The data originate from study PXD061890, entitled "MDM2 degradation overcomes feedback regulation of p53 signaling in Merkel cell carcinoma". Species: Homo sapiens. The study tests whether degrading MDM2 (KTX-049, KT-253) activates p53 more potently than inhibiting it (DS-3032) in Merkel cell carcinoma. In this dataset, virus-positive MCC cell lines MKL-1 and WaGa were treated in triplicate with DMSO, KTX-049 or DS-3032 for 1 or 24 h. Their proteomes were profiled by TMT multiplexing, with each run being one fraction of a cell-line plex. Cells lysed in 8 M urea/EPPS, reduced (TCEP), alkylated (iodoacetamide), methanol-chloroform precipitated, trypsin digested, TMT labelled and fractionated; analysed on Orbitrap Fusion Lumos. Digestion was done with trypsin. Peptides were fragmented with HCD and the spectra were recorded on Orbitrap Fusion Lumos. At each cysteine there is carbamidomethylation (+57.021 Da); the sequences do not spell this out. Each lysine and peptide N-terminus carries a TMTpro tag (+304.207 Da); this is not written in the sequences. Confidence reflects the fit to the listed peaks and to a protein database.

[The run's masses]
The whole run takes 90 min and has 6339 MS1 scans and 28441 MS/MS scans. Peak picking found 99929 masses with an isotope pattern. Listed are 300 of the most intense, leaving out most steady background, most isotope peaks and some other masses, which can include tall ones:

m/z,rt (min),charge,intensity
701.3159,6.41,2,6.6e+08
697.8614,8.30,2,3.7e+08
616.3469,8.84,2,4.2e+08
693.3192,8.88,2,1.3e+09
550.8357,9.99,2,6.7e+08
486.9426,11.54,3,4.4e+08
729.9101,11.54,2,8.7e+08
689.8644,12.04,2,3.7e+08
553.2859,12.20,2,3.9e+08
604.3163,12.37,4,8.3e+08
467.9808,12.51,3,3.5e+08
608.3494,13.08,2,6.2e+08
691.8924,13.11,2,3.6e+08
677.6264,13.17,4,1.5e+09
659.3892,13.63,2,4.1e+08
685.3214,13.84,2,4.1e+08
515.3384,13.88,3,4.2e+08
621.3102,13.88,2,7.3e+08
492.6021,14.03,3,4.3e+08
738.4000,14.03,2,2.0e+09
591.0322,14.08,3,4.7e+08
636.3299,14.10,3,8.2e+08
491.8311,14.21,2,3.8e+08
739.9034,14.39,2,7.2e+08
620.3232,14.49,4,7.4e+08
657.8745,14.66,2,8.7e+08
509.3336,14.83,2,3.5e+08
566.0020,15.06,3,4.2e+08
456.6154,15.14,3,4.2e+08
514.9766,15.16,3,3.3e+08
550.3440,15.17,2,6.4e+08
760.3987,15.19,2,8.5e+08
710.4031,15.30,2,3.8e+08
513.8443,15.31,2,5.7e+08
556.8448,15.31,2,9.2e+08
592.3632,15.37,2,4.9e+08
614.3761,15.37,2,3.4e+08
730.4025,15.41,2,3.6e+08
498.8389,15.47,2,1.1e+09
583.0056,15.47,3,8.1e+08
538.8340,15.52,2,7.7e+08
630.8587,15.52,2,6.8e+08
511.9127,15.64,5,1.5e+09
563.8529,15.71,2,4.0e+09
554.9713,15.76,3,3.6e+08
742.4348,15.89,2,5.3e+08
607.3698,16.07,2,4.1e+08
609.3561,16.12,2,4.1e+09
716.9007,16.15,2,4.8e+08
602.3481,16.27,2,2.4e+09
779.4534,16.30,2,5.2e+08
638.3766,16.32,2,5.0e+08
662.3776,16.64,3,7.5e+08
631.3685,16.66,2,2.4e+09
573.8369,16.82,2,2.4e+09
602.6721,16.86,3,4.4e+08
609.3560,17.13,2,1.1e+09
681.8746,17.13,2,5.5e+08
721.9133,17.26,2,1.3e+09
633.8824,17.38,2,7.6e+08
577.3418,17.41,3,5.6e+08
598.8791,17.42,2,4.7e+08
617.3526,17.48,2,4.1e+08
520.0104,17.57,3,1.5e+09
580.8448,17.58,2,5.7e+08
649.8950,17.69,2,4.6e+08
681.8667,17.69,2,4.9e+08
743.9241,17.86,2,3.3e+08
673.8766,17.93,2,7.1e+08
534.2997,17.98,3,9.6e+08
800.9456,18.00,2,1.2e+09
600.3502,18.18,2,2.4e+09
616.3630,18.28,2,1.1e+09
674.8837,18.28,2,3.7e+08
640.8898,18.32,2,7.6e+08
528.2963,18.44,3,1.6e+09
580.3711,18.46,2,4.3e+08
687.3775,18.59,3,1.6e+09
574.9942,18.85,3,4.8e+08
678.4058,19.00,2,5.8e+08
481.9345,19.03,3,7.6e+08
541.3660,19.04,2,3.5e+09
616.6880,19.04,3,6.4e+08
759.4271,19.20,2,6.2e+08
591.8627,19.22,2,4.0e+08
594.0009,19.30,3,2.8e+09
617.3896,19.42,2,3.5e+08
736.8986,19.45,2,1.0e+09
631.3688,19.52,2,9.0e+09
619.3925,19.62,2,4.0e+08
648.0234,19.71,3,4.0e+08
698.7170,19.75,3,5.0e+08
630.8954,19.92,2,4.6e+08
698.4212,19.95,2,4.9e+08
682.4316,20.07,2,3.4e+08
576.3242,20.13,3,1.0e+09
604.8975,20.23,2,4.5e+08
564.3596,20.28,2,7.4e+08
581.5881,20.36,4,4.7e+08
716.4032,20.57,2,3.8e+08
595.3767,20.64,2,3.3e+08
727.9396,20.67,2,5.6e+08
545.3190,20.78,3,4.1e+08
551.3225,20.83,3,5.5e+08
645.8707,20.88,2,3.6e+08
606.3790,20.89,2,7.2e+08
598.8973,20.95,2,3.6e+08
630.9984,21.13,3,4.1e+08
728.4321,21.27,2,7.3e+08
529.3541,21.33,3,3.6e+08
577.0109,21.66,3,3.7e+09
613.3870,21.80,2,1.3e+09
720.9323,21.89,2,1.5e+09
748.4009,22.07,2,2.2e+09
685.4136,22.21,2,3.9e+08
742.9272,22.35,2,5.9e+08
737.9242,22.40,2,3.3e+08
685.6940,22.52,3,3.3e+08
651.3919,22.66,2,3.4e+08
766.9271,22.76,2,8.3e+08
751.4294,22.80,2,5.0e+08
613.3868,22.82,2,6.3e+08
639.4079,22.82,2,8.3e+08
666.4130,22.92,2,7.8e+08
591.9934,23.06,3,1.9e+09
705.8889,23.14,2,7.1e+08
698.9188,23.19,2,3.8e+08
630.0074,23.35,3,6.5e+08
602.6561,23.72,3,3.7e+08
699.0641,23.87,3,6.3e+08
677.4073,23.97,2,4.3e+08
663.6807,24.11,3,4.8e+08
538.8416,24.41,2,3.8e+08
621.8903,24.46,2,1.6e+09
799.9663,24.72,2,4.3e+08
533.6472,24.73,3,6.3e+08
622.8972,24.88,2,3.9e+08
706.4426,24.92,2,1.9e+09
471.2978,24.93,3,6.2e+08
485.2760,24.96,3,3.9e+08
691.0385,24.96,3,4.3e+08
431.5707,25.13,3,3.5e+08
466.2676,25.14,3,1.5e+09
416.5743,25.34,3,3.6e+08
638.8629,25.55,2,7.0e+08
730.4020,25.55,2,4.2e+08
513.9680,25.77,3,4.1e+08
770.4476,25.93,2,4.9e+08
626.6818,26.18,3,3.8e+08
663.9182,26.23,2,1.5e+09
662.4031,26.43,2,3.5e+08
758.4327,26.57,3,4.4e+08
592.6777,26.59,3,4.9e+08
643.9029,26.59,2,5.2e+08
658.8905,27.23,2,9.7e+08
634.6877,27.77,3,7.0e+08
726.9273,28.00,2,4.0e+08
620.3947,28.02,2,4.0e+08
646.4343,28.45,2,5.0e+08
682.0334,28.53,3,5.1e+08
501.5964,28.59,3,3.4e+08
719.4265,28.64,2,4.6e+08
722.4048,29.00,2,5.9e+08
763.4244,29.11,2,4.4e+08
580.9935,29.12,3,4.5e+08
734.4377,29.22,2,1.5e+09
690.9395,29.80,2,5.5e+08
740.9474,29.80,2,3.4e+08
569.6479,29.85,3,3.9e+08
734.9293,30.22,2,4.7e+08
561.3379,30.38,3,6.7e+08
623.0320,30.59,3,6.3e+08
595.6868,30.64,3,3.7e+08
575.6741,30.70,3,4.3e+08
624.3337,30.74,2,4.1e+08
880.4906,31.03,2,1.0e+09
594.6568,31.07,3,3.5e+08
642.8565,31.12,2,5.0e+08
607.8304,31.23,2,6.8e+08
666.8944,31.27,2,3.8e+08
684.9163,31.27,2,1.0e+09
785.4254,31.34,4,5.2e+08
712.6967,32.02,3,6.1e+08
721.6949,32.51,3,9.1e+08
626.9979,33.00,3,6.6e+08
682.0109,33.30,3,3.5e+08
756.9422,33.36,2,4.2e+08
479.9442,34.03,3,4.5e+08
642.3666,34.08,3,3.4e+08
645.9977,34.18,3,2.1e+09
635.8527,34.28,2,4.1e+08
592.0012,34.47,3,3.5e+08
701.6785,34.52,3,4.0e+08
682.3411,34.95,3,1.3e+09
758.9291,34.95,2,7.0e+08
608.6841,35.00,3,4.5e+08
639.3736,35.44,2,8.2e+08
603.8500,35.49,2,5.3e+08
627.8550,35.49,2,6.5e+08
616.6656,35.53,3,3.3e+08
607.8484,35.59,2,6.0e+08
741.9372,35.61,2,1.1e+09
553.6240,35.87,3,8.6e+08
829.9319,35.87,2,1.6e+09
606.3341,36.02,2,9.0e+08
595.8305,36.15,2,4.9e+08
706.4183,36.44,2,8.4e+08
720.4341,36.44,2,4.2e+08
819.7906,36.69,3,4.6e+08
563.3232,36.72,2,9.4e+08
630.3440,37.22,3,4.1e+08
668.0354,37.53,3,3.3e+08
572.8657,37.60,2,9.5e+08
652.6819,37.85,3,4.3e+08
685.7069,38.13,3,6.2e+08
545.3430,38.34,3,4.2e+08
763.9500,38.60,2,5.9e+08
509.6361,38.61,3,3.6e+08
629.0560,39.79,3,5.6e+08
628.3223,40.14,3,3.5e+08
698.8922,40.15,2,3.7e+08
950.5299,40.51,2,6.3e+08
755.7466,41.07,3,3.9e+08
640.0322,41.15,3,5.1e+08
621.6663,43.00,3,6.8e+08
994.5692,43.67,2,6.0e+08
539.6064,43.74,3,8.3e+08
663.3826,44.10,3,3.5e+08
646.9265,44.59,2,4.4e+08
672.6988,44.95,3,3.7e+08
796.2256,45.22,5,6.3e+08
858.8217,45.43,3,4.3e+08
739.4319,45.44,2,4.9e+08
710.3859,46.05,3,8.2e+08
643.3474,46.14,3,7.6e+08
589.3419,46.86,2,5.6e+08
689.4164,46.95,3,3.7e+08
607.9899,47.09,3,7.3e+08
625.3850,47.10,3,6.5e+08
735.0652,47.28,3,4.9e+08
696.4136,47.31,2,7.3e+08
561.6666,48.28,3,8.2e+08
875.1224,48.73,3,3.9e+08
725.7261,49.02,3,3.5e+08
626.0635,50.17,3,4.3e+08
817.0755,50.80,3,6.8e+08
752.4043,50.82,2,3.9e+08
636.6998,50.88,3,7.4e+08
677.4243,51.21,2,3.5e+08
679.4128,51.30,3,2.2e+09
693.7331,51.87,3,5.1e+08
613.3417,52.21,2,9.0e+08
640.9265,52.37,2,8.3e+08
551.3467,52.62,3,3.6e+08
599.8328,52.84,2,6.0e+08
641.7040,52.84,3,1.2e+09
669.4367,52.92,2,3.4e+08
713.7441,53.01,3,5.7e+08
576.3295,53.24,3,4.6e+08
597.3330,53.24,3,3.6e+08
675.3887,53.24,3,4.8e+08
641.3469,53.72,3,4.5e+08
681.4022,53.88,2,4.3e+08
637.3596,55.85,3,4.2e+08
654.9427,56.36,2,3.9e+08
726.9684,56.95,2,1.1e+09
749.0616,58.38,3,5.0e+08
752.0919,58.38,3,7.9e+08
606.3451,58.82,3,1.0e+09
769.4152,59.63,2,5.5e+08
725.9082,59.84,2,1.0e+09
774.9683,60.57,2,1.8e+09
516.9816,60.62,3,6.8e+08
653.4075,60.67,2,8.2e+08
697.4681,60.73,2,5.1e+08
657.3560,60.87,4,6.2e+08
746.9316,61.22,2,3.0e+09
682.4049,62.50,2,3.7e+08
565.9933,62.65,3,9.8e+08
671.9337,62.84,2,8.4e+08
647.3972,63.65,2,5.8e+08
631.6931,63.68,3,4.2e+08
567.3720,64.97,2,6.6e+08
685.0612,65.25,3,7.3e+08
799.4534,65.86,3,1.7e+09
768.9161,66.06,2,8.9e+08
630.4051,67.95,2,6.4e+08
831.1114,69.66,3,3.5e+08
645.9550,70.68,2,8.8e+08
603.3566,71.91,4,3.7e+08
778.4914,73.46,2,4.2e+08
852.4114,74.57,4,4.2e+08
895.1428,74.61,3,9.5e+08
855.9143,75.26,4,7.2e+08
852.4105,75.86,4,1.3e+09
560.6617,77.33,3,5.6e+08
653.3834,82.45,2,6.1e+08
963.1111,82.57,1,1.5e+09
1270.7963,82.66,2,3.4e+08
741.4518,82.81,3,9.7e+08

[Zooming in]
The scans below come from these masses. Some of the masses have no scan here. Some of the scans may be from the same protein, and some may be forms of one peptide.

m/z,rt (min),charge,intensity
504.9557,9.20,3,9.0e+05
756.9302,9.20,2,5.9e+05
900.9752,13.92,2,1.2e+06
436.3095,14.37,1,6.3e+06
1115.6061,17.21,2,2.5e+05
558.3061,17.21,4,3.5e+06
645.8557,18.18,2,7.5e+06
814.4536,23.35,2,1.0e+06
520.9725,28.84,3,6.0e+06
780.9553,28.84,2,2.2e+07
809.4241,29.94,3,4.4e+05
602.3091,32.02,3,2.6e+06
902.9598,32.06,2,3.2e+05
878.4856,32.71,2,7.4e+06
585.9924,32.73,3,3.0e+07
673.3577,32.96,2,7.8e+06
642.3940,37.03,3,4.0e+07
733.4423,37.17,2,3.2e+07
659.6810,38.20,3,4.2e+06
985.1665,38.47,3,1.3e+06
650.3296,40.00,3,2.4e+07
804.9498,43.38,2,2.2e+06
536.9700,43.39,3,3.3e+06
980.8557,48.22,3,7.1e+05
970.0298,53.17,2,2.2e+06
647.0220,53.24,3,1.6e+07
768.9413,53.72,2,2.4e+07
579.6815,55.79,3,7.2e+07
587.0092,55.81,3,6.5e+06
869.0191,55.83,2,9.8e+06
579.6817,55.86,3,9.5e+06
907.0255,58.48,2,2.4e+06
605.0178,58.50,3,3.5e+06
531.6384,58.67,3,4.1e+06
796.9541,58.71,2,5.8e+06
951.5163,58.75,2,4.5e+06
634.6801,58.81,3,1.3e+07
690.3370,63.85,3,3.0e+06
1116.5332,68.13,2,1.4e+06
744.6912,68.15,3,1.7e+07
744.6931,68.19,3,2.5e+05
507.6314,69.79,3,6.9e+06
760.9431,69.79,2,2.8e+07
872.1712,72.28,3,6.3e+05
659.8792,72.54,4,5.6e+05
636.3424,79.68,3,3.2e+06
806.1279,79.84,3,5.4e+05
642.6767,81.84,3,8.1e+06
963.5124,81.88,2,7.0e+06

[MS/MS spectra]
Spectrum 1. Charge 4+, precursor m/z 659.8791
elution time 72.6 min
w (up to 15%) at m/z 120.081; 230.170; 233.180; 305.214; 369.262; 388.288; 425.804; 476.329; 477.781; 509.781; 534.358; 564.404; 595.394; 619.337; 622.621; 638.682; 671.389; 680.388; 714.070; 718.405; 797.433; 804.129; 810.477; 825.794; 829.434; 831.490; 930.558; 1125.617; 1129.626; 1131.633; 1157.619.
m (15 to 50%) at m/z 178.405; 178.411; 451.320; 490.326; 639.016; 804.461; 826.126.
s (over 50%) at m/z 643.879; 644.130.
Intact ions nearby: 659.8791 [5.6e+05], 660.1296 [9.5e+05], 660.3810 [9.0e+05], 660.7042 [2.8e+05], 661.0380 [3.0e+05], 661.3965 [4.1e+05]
Marked peaks: 644.130 p-CH4SO^4 iso1, 643.879 p-CH4SO^4, 490.326 b3^2, 451.320 y1, 595.394 b5^2, 797.433 y11-CH4SO^2, 829.434 y11^2, 305.214 whole tag, 369.262 b1^2, 534.358 y2-CH4SO, 425.804 b2^2
Interpretation: KLEPIWNEVGLEM[Oxidation]K + a sodium ion in place of a proton (+21.982 Da) (site open) 35%

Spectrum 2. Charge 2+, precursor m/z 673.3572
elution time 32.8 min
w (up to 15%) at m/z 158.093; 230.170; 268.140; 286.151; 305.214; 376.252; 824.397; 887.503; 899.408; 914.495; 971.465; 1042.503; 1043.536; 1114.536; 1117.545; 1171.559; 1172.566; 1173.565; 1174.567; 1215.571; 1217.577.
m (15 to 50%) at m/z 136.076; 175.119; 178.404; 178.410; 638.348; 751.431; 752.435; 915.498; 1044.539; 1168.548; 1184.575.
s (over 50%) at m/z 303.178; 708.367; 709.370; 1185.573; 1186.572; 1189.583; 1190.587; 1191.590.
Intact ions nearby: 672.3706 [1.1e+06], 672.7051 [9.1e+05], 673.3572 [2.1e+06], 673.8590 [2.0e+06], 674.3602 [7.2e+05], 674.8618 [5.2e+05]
Marked peaks: 303.178 y2, 708.367 y5, 638.348 b3, 175.119 y1, 751.431 b4, 136.076 imm. Y, 376.252 b1, 286.151 y2-NH3, 158.093 y1-NH3, 914.495 b5, 305.214 whole tag, 1043.536 b6
Interpretation: AFDLYEQR 99%

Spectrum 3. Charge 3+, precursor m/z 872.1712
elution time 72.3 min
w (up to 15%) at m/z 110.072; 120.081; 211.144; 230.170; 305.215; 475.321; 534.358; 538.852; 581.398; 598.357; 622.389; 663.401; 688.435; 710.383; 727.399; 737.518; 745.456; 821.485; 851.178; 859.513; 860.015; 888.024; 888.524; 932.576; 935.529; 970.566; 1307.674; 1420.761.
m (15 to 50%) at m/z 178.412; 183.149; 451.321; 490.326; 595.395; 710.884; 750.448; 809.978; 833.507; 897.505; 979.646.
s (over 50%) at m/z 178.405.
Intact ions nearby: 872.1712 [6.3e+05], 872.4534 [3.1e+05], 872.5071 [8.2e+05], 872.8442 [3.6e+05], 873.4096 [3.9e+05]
Marked peaks: 809.978 b8^2, 595.395 b5^2, 833.507 y5-CH4SO, 451.321 y1, 490.326 b3^2, 897.505 y5, 979.646 b3, 745.456 b7^2, 534.358 y2-CH4SO, 888.524 b10^2 iso1, 860.015 b9^2 iso1, 663.401 y3-CH4SO, 538.852 b4^2, 932.576 y6-CH4SO, 598.357 y2, 688.435 b6^2, 727.399 y3, 859.513 b9^2, 305.215 whole tag, 737.518 b1, 888.024 b10^2
Interpretation: KLEPIWNEVGLEM[Oxidation]K 99%

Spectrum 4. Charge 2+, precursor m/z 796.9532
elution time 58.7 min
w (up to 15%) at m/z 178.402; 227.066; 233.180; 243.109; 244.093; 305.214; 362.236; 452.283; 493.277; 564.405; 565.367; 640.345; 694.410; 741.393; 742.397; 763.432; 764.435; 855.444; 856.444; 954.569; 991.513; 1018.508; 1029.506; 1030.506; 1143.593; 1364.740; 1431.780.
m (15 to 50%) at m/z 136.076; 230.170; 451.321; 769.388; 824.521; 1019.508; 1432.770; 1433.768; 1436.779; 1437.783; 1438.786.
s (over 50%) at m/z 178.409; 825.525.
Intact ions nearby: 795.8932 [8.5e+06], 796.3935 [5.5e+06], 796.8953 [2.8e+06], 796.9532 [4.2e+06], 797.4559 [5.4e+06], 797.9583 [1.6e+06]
Marked peaks: 824.521 y4, 769.388 b4, 451.321 y1, 136.076 imm. Y, 493.277 b2, 564.405 y2, 305.214 whole tag, 362.236 b1, 640.345 b3, 1029.506 b6, 741.393 a4
Interpretation: GMFEPYLK 99%

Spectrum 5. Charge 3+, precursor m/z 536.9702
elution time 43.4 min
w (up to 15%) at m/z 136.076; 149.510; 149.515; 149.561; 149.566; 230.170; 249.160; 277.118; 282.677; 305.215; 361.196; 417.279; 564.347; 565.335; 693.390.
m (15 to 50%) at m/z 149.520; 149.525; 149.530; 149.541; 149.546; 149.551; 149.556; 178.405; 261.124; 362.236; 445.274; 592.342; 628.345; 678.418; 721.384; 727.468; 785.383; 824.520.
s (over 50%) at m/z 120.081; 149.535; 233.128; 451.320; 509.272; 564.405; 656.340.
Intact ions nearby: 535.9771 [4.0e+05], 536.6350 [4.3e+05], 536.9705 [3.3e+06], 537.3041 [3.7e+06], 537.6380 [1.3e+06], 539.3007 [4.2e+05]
Relative to scan 4, the neutral mass is about 16.00 Da heavier. Shared peaks include that scan's b1, y1, y2 and y4. Moved by the same mass: that scan's b2 to 509.272, b3 to 656.340, b4 to 785.383.
Marked peaks: 509.272 b2, 451.320 y1, 564.405 y2, 120.081 imm. F, 233.128 int(PY-CO), 656.340 b3, 362.236 b1, 824.520 y4, 785.383 b4, 727.468 y3, 721.384 b4-CH4SO, 628.345 a3, 261.124 int(PY), 445.274 b2-CH4SO, 592.342 b3-CH4SO, 136.076 imm. Y, 277.118 int(FE), 305.215 whole tag
Interpretation: GM[Oxidation]FEPYLK 99%

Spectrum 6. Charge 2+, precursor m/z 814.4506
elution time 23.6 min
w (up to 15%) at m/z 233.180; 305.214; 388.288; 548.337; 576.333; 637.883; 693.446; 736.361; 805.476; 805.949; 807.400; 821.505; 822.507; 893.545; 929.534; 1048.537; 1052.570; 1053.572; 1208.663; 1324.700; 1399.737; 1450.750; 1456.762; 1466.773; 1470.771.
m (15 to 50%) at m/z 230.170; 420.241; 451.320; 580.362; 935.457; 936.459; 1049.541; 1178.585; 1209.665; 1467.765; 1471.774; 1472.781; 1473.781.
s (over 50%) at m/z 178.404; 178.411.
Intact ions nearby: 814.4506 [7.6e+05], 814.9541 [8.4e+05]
Marked peaks: 451.320 y1, 420.241 b1, 935.457 b6, 580.362 y2, 576.333 b3, 693.446 y3, 305.214 whole tag, 1048.537 b7, 807.400 b5, 548.337 a3, 1052.570 y6, 736.361 b4, 1208.663 y8, 821.505 y4
Interpretation: DGVCAQIEK 99%

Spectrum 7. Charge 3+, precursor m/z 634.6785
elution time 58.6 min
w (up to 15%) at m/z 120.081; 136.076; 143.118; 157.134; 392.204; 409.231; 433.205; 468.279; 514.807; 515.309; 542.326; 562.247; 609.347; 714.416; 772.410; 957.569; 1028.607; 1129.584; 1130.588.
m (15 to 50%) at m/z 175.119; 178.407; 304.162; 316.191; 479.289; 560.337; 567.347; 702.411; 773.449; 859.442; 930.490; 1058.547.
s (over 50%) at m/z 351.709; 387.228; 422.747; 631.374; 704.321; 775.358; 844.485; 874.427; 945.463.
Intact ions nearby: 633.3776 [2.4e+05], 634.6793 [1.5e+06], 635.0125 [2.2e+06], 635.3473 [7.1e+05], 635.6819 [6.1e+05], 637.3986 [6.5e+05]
Marked peaks: 844.485 b7, 775.358 y7, 631.374 b4, 945.463 y9, 874.427 y8, 704.321 y6, 702.411 b5, 560.337 b3, 773.449 b6, 175.119 y1, 304.162 y2, 1058.547 y10, 562.247 y4, 433.205 y3, 1130.588 y11 iso1, 1129.584 y11, 957.569 b8, 1028.607 b9, 542.326 b3-H2O
Interpretation: PSAAAAAIAVAAAEEER 90%

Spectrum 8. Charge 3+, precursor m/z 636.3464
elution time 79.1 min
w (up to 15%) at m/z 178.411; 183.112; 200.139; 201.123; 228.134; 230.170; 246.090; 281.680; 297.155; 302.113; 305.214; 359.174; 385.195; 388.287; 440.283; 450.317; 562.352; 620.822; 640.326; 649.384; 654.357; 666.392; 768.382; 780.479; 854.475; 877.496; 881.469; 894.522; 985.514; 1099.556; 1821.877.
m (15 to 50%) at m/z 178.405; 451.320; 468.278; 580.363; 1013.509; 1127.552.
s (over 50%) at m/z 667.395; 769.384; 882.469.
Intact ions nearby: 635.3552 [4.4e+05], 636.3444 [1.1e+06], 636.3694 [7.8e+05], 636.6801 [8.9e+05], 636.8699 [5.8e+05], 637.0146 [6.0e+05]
Marked peaks: 769.384 b3, 882.469 b4, 667.395 y3, 451.320 y1, 580.363 y2, 1013.509 b5, 1127.552 b6, 468.278 b1, 780.479 y4, 200.139 int(NL-CO), 654.357 b2, 894.522 y5, 246.090 int(MN), 562.352 y2-H2O, 854.475 a4, 305.214 whole tag, 877.496 y5-NH3, 649.384 y3-H2O, 1099.556 a6, 985.514 a5, 183.112 int(LS-H2O), 359.174 int(LMN), 302.113 int(WD), 440.283 a1, 201.123 int(LS), 228.134 int(NL), 281.680 y2-H2O^2
Interpretation: YWDLMNLSEK 99%

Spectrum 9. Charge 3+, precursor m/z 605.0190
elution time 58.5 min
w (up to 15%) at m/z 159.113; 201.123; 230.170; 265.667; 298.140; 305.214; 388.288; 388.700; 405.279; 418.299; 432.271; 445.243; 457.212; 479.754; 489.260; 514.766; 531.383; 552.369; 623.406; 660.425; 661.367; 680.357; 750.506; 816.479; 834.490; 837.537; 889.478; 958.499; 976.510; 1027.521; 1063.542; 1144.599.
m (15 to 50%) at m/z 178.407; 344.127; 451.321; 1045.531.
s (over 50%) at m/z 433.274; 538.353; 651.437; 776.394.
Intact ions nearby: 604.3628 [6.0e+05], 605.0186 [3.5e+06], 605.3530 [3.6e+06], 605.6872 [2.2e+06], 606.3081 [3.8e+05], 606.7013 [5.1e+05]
Marked peaks: 433.274 b1, 538.353 y2, 776.394 b4, 651.437 y3, 451.321 y1, 344.127 int(PMD), 1045.531 b7-H2O, 661.367 b3, 889.478 b5, 1063.542 b7, 305.214 whole tag, 201.123 int(LS), 750.506 y4, 837.537 y5, 976.510 b6, 1144.599 b8-H2O, 405.279 a1, 958.499 b6-H2O, 457.212 int(PMDL)
Interpretation: QPMDLSSVISK 99%

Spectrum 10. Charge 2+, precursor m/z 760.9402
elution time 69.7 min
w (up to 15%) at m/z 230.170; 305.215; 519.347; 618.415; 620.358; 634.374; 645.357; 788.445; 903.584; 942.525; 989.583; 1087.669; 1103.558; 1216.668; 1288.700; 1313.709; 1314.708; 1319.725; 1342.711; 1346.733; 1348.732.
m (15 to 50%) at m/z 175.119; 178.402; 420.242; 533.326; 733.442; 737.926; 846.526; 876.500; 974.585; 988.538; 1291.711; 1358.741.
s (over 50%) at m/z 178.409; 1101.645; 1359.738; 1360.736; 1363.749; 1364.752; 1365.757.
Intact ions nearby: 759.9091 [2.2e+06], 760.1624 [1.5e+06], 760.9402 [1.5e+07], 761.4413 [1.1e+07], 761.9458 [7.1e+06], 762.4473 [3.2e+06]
Marked peaks: 1101.645 y9, 175.119 y1, 733.442 b4, 974.585 b6, 420.242 b1, 846.526 b5, 533.326 b2, 620.358 b3, 788.445 y6, 1087.669 b7, 305.215 whole tag
Interpretation: DLSLLQIQMR 99%

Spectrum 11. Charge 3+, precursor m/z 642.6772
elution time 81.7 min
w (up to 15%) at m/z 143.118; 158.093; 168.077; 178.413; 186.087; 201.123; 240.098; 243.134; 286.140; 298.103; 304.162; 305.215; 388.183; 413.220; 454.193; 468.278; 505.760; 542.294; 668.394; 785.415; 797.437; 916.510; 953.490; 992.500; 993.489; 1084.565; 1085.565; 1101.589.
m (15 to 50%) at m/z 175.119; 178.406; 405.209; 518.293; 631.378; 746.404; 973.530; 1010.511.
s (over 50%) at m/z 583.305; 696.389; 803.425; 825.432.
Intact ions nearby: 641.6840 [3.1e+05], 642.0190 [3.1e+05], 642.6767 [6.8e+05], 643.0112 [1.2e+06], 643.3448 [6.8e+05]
Marked peaks: 583.305 b2, 803.425 y7, 696.389 b3, 825.432 b4, 631.378 y5, 973.530 y9, 1010.511 b6, 518.293 y4, 175.119 y1, 405.209 y3, 746.404 y6, 468.278 b1, 916.510 y8, 1101.589 y10, 797.437 a4, 953.490 b5, 1085.565 y10-NH3 iso1, 668.394 a3, 1084.565 y10-NH3, 388.183 y3-NH3, 286.140 int(LGD), 542.294 y10-H2O^2, 304.162 y2, 993.489 b6-NH3, 186.087 int(QG), 243.134 int(LE), 158.093 y1-NH3, 992.500 b6-H2O, 785.415 y7-H2O, 305.215 whole tag
Interpretation: YDLEQGLGDLLTER 99%

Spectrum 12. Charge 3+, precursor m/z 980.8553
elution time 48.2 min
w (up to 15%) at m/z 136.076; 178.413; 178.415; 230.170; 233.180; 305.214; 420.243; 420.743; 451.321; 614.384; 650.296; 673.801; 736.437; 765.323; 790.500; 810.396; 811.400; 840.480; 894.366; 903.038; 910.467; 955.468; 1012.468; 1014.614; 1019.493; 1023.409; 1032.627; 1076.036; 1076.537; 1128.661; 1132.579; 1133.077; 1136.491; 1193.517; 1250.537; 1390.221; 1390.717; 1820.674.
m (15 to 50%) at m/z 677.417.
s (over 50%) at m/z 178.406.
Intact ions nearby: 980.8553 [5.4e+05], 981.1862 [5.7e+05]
Marked peaks: 677.417 y3, 451.321 y1, 1076.537 b14^2 iso1, 1133.077 b15^2 iso1, 1023.409 b6, 1019.493 b13^2, 765.323 b4, 1076.036 b14^2, 305.214 whole tag, 1136.491 b7, 1132.579 b15^2, 790.500 y4, 903.038 y11^2, 1250.537 b9, 650.296 b3, 894.366 b5, 1193.517 b8, 1032.627 y6, 1014.614 y6-H2O, 420.243 b1
Interpretation: DDDDEEIGGPKEELIPEK 99%

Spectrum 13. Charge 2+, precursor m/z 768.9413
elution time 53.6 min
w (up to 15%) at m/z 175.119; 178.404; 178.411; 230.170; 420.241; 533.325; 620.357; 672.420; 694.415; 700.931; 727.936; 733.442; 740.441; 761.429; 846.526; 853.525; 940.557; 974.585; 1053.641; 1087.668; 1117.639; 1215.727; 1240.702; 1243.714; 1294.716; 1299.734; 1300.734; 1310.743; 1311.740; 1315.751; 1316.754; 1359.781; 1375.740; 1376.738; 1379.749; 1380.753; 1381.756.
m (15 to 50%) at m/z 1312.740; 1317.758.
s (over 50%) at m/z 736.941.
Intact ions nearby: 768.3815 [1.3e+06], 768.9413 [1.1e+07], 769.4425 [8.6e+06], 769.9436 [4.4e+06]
Relative to scan 10, the neutral mass is about 16.00 Da heavier. Recurring here: scan 10's b1, b2, b3, b4, b5, b6, b7 and y1. Shifted by that mass: scan 10's y9 to 1117.639.
Marked peaks: 736.941 p-CH4SO^2, 1053.641 y9-CH4SO, 974.585 b6, 420.241 b1, 733.442 b4, 846.526 b5, 1087.668 b7, 175.119 y1, 620.357 b3, 940.557 y8-CH4SO, 1117.639 y9, 740.441 y6-CH4SO, 533.325 b2, 1215.727 b8, 853.525 y7-CH4SO
Interpretation: DLSLLQIQM[Oxidation]R 90%

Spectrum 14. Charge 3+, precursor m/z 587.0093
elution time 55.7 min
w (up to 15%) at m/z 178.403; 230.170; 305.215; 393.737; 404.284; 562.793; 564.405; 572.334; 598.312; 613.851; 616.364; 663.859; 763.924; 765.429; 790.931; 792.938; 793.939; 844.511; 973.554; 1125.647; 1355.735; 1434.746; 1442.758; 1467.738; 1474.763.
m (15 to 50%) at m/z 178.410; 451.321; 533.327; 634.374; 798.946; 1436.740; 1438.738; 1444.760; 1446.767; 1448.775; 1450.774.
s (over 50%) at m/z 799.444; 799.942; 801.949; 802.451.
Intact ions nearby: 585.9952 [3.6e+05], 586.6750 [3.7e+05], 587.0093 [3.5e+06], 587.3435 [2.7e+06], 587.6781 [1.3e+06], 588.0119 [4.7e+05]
Marked peaks: 634.374 b3, 451.321 y1, 533.327 b2, 613.851 y8^2, 404.284 b1, 616.364 b3-H2O, 844.511 b5, 305.215 whole tag, 1125.647 y7, 973.554 b6, 393.737 y4^2, 1355.735 y9, 564.405 y2
Interpretation: VETPLEEAIK + a sodium ion in place of a proton (+21.982 Da) (site open) 90%

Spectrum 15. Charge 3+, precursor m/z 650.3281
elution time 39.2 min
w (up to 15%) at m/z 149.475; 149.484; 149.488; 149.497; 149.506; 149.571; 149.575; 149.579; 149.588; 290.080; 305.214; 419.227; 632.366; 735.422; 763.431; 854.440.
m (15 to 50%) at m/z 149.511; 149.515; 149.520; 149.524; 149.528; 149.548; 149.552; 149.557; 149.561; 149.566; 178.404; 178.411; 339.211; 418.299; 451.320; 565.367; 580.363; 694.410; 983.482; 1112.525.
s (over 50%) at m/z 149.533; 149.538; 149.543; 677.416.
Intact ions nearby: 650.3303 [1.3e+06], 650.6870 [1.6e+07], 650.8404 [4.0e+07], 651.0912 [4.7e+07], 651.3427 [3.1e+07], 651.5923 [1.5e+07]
Marked peaks: 677.416 y3, 451.320 y1, 694.410 b3, 418.299 b1, 339.211 y3^2, 580.363 y2, 565.367 b2, 1112.525 b6, 983.482 b5, 854.440 b4, 305.214 whole tag, 419.227 y4^2
Interpretation: LFECEECPEK 99%

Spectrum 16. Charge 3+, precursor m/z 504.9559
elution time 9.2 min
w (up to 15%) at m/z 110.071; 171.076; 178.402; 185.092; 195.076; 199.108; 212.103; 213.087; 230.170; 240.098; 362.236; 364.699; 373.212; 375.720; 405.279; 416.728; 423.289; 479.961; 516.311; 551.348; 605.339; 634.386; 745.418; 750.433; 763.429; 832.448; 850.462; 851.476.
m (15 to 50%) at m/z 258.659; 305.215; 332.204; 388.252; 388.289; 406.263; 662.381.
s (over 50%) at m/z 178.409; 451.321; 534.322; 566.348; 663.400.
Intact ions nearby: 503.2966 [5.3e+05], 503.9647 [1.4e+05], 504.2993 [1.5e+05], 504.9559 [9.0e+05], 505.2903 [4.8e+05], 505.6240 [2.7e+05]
Marked peaks: 663.400 y3, 534.322 b2, 451.321 y1, 566.348 y2, 406.263 b1, 332.204 y3^2, 662.381 b3, 305.215 whole tag, 750.433 y4, 763.429 b4, 185.092 int(SP), 213.087 int(PD), 745.418 b4-H2O, 850.462 b5, 516.311 b2-H2O, 634.386 a3, 375.720 y4^2, 832.448 b5-H2O, 851.476 y5
Interpretation: TQQTSPDK 99%

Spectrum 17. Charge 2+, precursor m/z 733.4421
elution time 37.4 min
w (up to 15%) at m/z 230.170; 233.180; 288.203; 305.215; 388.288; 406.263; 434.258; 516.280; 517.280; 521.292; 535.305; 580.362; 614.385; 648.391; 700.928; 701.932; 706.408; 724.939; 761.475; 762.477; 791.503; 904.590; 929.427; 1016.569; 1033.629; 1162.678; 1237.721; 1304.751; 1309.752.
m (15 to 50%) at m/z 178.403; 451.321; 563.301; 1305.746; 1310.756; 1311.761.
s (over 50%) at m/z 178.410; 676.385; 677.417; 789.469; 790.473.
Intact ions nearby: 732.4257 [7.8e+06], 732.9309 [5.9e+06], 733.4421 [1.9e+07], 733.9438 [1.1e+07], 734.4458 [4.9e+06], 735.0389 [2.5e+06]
Marked peaks: 677.417 y3, 676.385 b3, 789.469 b4, 451.321 y1, 563.301 b2, 434.258 b1, 648.391 a3, 305.215 whole tag, 761.475 a4, 535.305 a2, 580.362 y2, 406.263 a1
Interpretation: EELIPEK 90%; or EELLPEK 5%

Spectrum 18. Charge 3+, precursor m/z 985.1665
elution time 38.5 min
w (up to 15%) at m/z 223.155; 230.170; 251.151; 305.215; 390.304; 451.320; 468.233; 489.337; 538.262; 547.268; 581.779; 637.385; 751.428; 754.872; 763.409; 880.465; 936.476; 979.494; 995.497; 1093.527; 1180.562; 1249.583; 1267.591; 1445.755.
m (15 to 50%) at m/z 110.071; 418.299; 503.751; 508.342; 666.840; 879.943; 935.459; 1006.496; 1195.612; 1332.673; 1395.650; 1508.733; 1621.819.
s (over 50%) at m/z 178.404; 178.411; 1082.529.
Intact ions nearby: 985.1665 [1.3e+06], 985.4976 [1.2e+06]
Marked peaks: 1082.529 y7, 1195.612 y8, 1332.673 y9, 418.299 b1, 935.459 b6, 666.840 y9^2, 110.071 imm. H, 879.943 b14^2, 1006.496 b7, 1395.650 b11, 508.342 y2, 1621.819 b13, 1508.733 b12, 489.337 b2, 1093.527 b8, 995.497 y6, 751.428 y4, 880.465 y5, 251.151 int(IH), 1445.755 y10, 223.155 int(IH-CO), 979.494 p-NH3^3, 763.409 b4, 451.320 y1, 1267.591 b10, 390.304 a1, 637.385 y3, 1180.562 b9, 936.476 b15^2, 305.215 whole tag, 1249.583 b10-H2O
Interpretation: IACNGDASSSQIIHISDENEGK 99%

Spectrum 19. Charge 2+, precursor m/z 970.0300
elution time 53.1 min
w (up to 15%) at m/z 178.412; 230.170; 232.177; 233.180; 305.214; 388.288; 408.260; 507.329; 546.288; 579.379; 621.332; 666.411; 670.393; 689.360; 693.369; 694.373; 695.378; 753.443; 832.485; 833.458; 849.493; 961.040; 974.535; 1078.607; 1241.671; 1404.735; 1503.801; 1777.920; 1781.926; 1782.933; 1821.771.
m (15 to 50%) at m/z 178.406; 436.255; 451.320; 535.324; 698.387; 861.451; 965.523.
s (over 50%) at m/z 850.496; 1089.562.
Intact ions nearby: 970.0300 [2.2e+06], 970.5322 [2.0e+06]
Marked peaks: 850.496 y5, 1089.562 b6, 436.255 b1, 535.324 b2, 698.387 b3, 861.451 b4, 965.523 y6, 451.320 y1, 974.535 b5, 666.411 y3, 1078.607 y7, 305.214 whole tag, 1241.671 y8, 1404.735 y9, 833.458 a4, 408.260 a1, 579.379 y2, 507.329 a2, 753.443 y4, 670.393 a3, 832.485 y5-H2O, 1503.801 y10
Interpretation: MVYYLDPSSQK 99%

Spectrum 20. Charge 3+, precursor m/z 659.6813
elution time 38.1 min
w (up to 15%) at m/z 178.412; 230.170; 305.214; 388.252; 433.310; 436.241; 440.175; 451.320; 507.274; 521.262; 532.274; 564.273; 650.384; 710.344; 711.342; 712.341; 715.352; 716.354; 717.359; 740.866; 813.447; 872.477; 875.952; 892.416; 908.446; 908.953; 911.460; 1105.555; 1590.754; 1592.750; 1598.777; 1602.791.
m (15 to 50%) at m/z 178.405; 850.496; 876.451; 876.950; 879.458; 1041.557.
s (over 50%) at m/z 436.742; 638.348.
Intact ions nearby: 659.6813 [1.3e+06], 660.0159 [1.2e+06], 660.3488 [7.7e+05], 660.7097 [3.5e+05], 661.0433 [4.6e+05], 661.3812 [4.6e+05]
Marked peaks: nothing assigned
Interpretation: unassigned

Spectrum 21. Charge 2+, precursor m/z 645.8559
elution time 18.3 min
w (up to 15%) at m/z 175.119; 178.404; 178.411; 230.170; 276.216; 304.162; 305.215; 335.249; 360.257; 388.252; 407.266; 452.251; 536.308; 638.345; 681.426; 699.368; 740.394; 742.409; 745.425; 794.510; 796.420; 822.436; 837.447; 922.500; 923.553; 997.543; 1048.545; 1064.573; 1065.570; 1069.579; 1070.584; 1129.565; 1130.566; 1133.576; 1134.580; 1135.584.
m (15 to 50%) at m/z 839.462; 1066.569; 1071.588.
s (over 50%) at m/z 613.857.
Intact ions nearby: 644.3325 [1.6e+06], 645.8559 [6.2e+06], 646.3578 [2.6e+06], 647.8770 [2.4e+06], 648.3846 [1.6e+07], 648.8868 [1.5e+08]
Marked peaks: 613.857 p-CH4SO^2, 839.462 y7, 304.162 y2, 175.119 y1, 452.251 b1, 923.553 b6-CH4SO, 822.436 y7-NH3, 681.426 b4-CH4SO, 305.215 whole tag, 745.425 b4, 794.510 b5-CH4SO, 742.409 y6
Interpretation: M[Oxidation]PPVLEER 99%

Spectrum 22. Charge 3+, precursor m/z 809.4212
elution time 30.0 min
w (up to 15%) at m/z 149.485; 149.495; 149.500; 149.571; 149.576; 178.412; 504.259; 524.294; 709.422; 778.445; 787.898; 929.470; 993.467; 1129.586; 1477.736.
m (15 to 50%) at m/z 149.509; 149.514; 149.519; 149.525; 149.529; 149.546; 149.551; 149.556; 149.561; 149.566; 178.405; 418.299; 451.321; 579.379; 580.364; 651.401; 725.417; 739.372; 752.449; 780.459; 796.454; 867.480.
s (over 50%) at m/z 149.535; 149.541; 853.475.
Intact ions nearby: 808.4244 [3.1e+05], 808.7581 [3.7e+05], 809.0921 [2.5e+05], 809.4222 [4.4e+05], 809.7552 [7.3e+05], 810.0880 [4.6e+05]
Marked peaks: 451.321 y1, 579.379 y3, 780.459 b5, 709.422 b4
Interpretation: FTGVASGSTGSTGSCSVGAK 90%

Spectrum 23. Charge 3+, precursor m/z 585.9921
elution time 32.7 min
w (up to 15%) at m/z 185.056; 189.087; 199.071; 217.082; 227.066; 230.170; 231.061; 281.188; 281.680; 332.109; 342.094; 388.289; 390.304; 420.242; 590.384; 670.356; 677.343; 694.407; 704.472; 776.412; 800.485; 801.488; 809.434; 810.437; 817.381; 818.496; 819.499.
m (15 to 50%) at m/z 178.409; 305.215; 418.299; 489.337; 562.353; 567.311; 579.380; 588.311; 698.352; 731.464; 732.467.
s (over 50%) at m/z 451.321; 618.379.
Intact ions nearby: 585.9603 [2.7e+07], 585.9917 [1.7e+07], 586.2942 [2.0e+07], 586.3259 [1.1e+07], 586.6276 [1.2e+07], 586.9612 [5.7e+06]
Marked peaks: 618.379 b3, 451.321 y1, 418.299 b1, 489.337 b2, 731.464 b4, 562.353 y2-NH3, 579.380 y2, 305.215 whole tag, 801.488 b5-H2O iso1, 800.485 b5-H2O, 217.082 int(SE), 694.407 y3, 189.087 int(SE-CO), 809.434 y4, 818.496 b5, 390.304 a1, 590.384 a3, 199.071 int(SE-H2O), 332.109 int(SED), 281.680 y2-NH3^2, 231.061 int(DD)
Interpretation: IAELSEDDQK 99%

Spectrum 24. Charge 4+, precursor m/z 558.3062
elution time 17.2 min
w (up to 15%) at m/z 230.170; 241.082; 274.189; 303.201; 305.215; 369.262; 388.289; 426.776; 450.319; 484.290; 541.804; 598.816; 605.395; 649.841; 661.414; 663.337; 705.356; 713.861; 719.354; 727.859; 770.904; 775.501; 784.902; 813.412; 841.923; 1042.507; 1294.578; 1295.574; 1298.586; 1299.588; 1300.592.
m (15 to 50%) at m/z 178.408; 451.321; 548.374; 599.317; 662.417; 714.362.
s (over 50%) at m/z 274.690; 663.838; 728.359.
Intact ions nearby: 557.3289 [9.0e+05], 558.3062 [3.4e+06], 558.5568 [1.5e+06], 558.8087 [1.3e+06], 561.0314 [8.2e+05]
Marked peaks: 728.359 b7^2, 274.690 y2^2, 663.838 b6^2, 451.321 y1, 599.317 b5^2, 662.417 y4, 548.374 y2, 541.804 b4^2, 605.395 y3, 303.201 y3^2, 484.290 b3^2, 719.354 b7-H2O^2, 426.776 b2^2, 813.412 b9^2, 784.902 b8^2, 305.215 whole tag, 841.923 b10^2, 369.262 b1^2, 775.501 y5
Interpretation: KDDDDEEIGGPK 99%

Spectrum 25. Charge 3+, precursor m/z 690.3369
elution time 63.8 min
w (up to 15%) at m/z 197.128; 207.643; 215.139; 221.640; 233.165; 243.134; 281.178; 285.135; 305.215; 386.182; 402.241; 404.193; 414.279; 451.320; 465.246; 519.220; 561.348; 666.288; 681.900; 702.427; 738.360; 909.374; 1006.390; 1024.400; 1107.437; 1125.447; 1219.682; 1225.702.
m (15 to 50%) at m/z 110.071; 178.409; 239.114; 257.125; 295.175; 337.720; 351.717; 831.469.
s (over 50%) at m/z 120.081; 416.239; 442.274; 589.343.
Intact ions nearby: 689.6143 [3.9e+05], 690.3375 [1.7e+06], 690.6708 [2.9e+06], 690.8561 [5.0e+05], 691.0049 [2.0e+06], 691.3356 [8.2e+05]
Marked peaks: 442.274 b1, 120.081 imm. F, 589.343 b2, 416.239 b4^2, 295.175 b2^2, 831.469 b4, 110.071 imm. H, 257.125 y2, 351.717 b3^2, 239.114 y2-H2O, 702.427 b3, 221.640 b1^2, 285.135 int(FH), 414.279 a1, 1125.447 y9, 404.193 y3, 215.139 int(IT), 561.348 a2, 386.182 y3-H2O, 1024.400 y8, 519.220 y4, 305.215 whole tag, 197.128 int(IT-H2O), 243.134 int(IE), 666.288 y5, 1006.390 y8-H2O, 909.374 y7, 1107.437 y9-H2O
Interpretation: HFIEITDDQFDFHT 99%

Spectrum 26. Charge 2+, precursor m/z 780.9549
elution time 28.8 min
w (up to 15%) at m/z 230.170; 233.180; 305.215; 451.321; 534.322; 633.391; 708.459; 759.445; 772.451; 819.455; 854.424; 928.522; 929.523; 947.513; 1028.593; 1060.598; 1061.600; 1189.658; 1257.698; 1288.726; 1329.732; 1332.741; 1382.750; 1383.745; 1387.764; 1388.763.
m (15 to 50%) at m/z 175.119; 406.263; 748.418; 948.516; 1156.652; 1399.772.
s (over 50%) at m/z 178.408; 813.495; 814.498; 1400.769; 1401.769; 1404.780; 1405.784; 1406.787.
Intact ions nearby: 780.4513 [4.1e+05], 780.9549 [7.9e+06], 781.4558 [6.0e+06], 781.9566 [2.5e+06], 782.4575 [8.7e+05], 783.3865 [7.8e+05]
Marked peaks: 813.495 y7, 748.418 b4, 175.119 y1, 406.263 b1, 534.322 b2, 947.513 b6, 928.522 y8, 819.455 b5, 633.391 b3, 305.215 whole tag, 1060.598 b7
Interpretation: TQVDAQLQVVR 99%

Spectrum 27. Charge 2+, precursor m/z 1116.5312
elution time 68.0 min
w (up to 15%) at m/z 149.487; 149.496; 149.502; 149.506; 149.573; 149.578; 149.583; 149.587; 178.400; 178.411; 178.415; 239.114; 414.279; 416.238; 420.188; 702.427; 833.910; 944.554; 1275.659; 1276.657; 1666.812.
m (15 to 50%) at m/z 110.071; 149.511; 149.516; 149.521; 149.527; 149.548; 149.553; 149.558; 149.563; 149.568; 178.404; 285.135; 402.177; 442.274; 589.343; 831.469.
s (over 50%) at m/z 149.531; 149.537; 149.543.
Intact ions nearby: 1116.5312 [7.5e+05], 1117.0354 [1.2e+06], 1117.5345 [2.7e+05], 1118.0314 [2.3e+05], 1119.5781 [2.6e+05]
Against scan 25, the neutral mass is about 163.06 Da heavier. Recurring here: that scan's b1, b2, b3 and b4. Shifted by that mass: that scan's y2 to 420.188 (y3 here).
Marked peaks: 110.071 imm. H, 442.274 b1, 831.469 b4, 589.343 b2, 402.177 y3-H2O, 702.427 b3, 944.554 b5, 420.188 y3, 414.279 a1, 1276.657 b8 iso1, 1275.659 b8
Interpretation: HFIEITDDQFDFHTY 99%

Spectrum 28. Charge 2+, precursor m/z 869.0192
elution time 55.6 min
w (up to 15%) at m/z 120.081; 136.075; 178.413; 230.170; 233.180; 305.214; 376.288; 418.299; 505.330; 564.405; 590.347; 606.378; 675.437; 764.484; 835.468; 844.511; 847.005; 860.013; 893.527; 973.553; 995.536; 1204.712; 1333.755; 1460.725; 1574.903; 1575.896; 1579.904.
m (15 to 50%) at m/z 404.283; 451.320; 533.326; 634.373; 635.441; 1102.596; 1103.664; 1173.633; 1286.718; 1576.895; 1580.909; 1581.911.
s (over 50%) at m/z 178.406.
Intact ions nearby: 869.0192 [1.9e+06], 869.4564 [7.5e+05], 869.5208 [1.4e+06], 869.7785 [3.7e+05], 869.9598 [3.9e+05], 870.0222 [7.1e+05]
Relative to scan 14, the neutral mass is about 21.98 Da lighter. The peaks in common include that scan's b1, b2, b3, b5, b6, y1 and y2. Moved by the same mass: that scan's y7 to 1103.664, y9 to 1333.755.
Marked peaks: 451.320 y1, 634.373 b3, 1103.664 y7, 404.283 b1, 533.326 b2, 1173.633 b8, 1102.596 b7, 635.441 y3, 1286.718 b9, 564.405 y2, 1333.755 y9, 764.484 y4, 973.553 b6, 860.013 p-H2O^2, 376.288 a1, 1204.712 y8, 305.214 whole tag, 844.511 b5, 893.527 y5, 505.330 a2, 606.378 a3
Interpretation: VETPLEEAIK 99%

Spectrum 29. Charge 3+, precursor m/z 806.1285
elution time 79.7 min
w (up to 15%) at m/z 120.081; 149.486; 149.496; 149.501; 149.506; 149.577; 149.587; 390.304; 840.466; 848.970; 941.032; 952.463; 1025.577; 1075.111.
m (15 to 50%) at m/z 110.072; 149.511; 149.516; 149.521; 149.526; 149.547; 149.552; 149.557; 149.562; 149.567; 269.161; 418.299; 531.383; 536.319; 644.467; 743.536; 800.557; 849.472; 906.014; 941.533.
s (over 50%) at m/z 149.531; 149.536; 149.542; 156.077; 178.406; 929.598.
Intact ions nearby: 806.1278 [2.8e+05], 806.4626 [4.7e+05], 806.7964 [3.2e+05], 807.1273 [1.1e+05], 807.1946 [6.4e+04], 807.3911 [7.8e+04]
Marked peaks: 156.077 y1, 929.598 b6, 644.467 b3, 110.072 imm. H, 531.383 b2, 418.299 b1, 941.533 b16^2 iso1, 269.161 y2, 743.536 b4, 849.472 b14^2 iso1, 536.319 y5, 800.557 b5, 941.032 b16^2, 848.970 b14^2, 390.304 a1, 120.081 imm. F
Interpretation: ILIVGEPGFGQGSHLAPAVIH 99%

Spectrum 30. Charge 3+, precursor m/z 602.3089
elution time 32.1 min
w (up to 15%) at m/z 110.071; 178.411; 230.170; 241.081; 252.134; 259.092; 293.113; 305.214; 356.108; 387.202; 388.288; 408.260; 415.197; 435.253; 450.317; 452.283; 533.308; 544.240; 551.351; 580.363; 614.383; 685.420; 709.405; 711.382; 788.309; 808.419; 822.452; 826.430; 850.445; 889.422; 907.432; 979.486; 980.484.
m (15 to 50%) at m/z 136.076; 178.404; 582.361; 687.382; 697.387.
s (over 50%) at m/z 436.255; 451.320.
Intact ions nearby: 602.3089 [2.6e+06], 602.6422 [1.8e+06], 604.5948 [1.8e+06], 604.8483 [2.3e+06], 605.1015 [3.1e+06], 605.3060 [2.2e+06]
Marked peaks: 436.255 b1, 451.320 y1, 687.382 b4, 136.076 imm. Y, 582.361 y2, 697.387 y3, 305.214 whole tag, 408.260 a1, 826.430 y4, 850.445 b5, 544.240 int(PPGYE), 241.081 int(EE-H2O), 533.308 b2, 979.486 b6, 415.197 int(PPGY), 822.452 a5, 293.113 int(YE), 252.134 int(PPG), 259.092 int(EE), 808.419 y4-H2O
Interpretation: MPPGYEEDMK 99%

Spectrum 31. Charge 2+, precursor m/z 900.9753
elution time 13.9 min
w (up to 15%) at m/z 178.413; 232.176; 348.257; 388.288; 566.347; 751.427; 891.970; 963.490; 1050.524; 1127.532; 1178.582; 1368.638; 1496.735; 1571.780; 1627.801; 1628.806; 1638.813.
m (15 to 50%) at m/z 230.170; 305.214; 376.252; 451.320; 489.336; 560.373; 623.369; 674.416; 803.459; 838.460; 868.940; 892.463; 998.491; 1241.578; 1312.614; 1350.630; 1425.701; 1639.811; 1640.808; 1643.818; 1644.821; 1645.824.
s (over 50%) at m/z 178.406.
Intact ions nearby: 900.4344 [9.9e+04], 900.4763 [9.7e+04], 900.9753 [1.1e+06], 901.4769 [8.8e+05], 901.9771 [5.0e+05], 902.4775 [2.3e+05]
Marked peaks: 451.320 y1, 376.252 b1, 489.336 b2, 623.369 y3, 1350.630 b10, 560.373 b3, 892.463 p-NH3^2, 998.491 y6, 803.459 b5, 1241.578 y8, 305.214 whole tag, 1312.614 y9, 838.460 y5, 674.416 b4, 1425.701 y10, 1178.582 b8, 963.490 b6, 891.970 p-H2O^2, 348.257 a1, 751.427 y4, 1127.532 y7, 566.347 y2, 1050.524 b7
Interpretation: ALANECSQGDK 99%

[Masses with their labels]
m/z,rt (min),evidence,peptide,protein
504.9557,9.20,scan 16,TQQTSPDK,NAA15
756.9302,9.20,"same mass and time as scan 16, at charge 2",TQQTSPDK,NAA15
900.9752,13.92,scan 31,ALANECSQGDK,ATAD2 (or a close relative)
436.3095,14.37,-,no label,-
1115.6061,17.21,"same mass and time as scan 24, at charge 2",KDDDDEEIGGPK,NAA15
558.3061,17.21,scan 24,KDDDDEEIGGPK,NAA15
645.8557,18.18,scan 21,M[Oxidation]PPVLEER,MRPS22
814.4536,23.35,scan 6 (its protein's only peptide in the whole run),DGVCAQIEK,CAMKV (rests on one peptide)
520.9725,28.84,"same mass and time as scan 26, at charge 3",TQVDAQLQVVR,RNF20
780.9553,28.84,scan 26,TQVDAQLQVVR,RNF20
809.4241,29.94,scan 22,FTGVASGSTGSTGSCSVGAK,TLK1
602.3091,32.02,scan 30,MPPGYEEDMK,NAA15
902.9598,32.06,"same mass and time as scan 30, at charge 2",MPPGYEEDMK,NAA15
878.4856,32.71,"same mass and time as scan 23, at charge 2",IAELSEDDQK,GTPBP4
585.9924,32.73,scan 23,IAELSEDDQK,GTPBP4
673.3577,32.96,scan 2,AFDLYEQR,TLK1
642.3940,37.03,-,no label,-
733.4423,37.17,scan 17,EELIPEK,NAA15 (or a close relative)
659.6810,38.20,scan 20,no label,-
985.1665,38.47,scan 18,IACNGDASSSQIIHISDENEGK,ATAD2
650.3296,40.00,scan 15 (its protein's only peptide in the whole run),LFECEECPEK,ZNF670 (rests on one peptide)
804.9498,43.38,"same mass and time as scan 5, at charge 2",GM[Oxidation]FEPYLK,AP3B2 (or a close relative)
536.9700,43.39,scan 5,GM[Oxidation]FEPYLK,AP3B2 (or a close relative)
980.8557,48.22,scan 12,DDDDEEIGGPKEELIPEK,NAA15
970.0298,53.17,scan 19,MVYYLDPSSQK,NAA15
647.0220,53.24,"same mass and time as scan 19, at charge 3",MVYYLDPSSQK,NAA15
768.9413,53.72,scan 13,DLSLLQIQM[Oxidation]R,NAA15 (or a close relative)
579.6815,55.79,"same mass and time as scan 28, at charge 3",VETPLEEAIK,NAA15
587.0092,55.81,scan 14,VETPLEEAIK + a sodium ion in place of a proton (+21.982 Da) (site open),NAA15
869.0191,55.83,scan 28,VETPLEEAIK,NAA15
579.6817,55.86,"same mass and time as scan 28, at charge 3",VETPLEEAIK,NAA15
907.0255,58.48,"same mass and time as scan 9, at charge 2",QPMDLSSVISK,ATAD2
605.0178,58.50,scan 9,QPMDLSSVISK,ATAD2
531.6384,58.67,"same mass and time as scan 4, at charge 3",GMFEPYLK,AP3B2 (or a close relative)
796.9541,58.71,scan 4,GMFEPYLK,AP3B2 (or a close relative)
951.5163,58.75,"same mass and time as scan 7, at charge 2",PSAAAAAIAVAAAEEER,-
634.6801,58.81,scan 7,PSAAAAAIAVAAAEEER,-
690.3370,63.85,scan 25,HFIEITDDQFDFHT,NAA15
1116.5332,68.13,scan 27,HFIEITDDQFDFHTY,NAA15
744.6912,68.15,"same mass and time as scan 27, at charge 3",HFIEITDDQFDFHTY,NAA15
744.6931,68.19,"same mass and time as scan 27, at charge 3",HFIEITDDQFDFHTY,NAA15
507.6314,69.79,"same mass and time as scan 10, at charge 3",DLSLLQIQMR,NAA15 (or a close relative)
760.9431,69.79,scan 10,DLSLLQIQMR,NAA15 (or a close relative)
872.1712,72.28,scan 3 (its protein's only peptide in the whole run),KLEPIWNEVGLEM[Oxidation]K,TMX3 (rests on one peptide)
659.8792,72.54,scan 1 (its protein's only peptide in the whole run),KLEPIWNEVGLEM[Oxidation]K with a sodium ion in place of a proton (+21.982 Da); the site is not settled (only a guess),"TMX3, if the peptide is right (rests on one peptide)"
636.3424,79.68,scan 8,YWDLMNLSEK,GTPBP4
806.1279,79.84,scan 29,ILIVGEPGFGQGSHLAPAVIH,ATAD2
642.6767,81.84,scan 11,YDLEQGLGDLLTER,RNF20
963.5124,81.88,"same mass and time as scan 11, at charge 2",YDLEQGLGDLLTER,RNF20

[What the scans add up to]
- Scans 2 and 22: 2 peptides of Serine/threonine-protein kinase tousled-like 1 (TLK1, Q9UKI8). These scans cover residues 67-86 and 473-480 of its 766 residues.
- Scans 8 and 23: 2 peptides of GTP-binding protein 4 (GTPBP4, Q9BZE4). These scans cover residues 296-305 and 416-425 of its 634 residues.
- Scans 9, 18, 29 and 31: 4 peptides of ATPase family AAA domain-containing protein 2 (ATAD2, Q6PL18). These scans cover residues 479-489, 795-815, 1027-1037 and 1268-1289 of its 1390 residues. 1 of the peptides could also come from a close relative.
- Scans 10, 12, 13, 14, 16, 17, 19, 24, 25, 27, 28 and 30: 10 peptides of N-alpha-acetyltransferase 15, NatA auxiliary subunit (NAA15, Q9BXJ9). These scans cover residues 119-128, 177-184, 514-528, 628-646, 650-659, 771-781 and 839-848 of its 866 residues. 2 of the peptides could also come from a close relative.
- Scans 11 and 26: 2 peptides of E3 ubiquitin-protein ligase BRE1A (RNF20, Q5VTR2). These scans cover residues 111-124 and 793-803 of its 975 residues.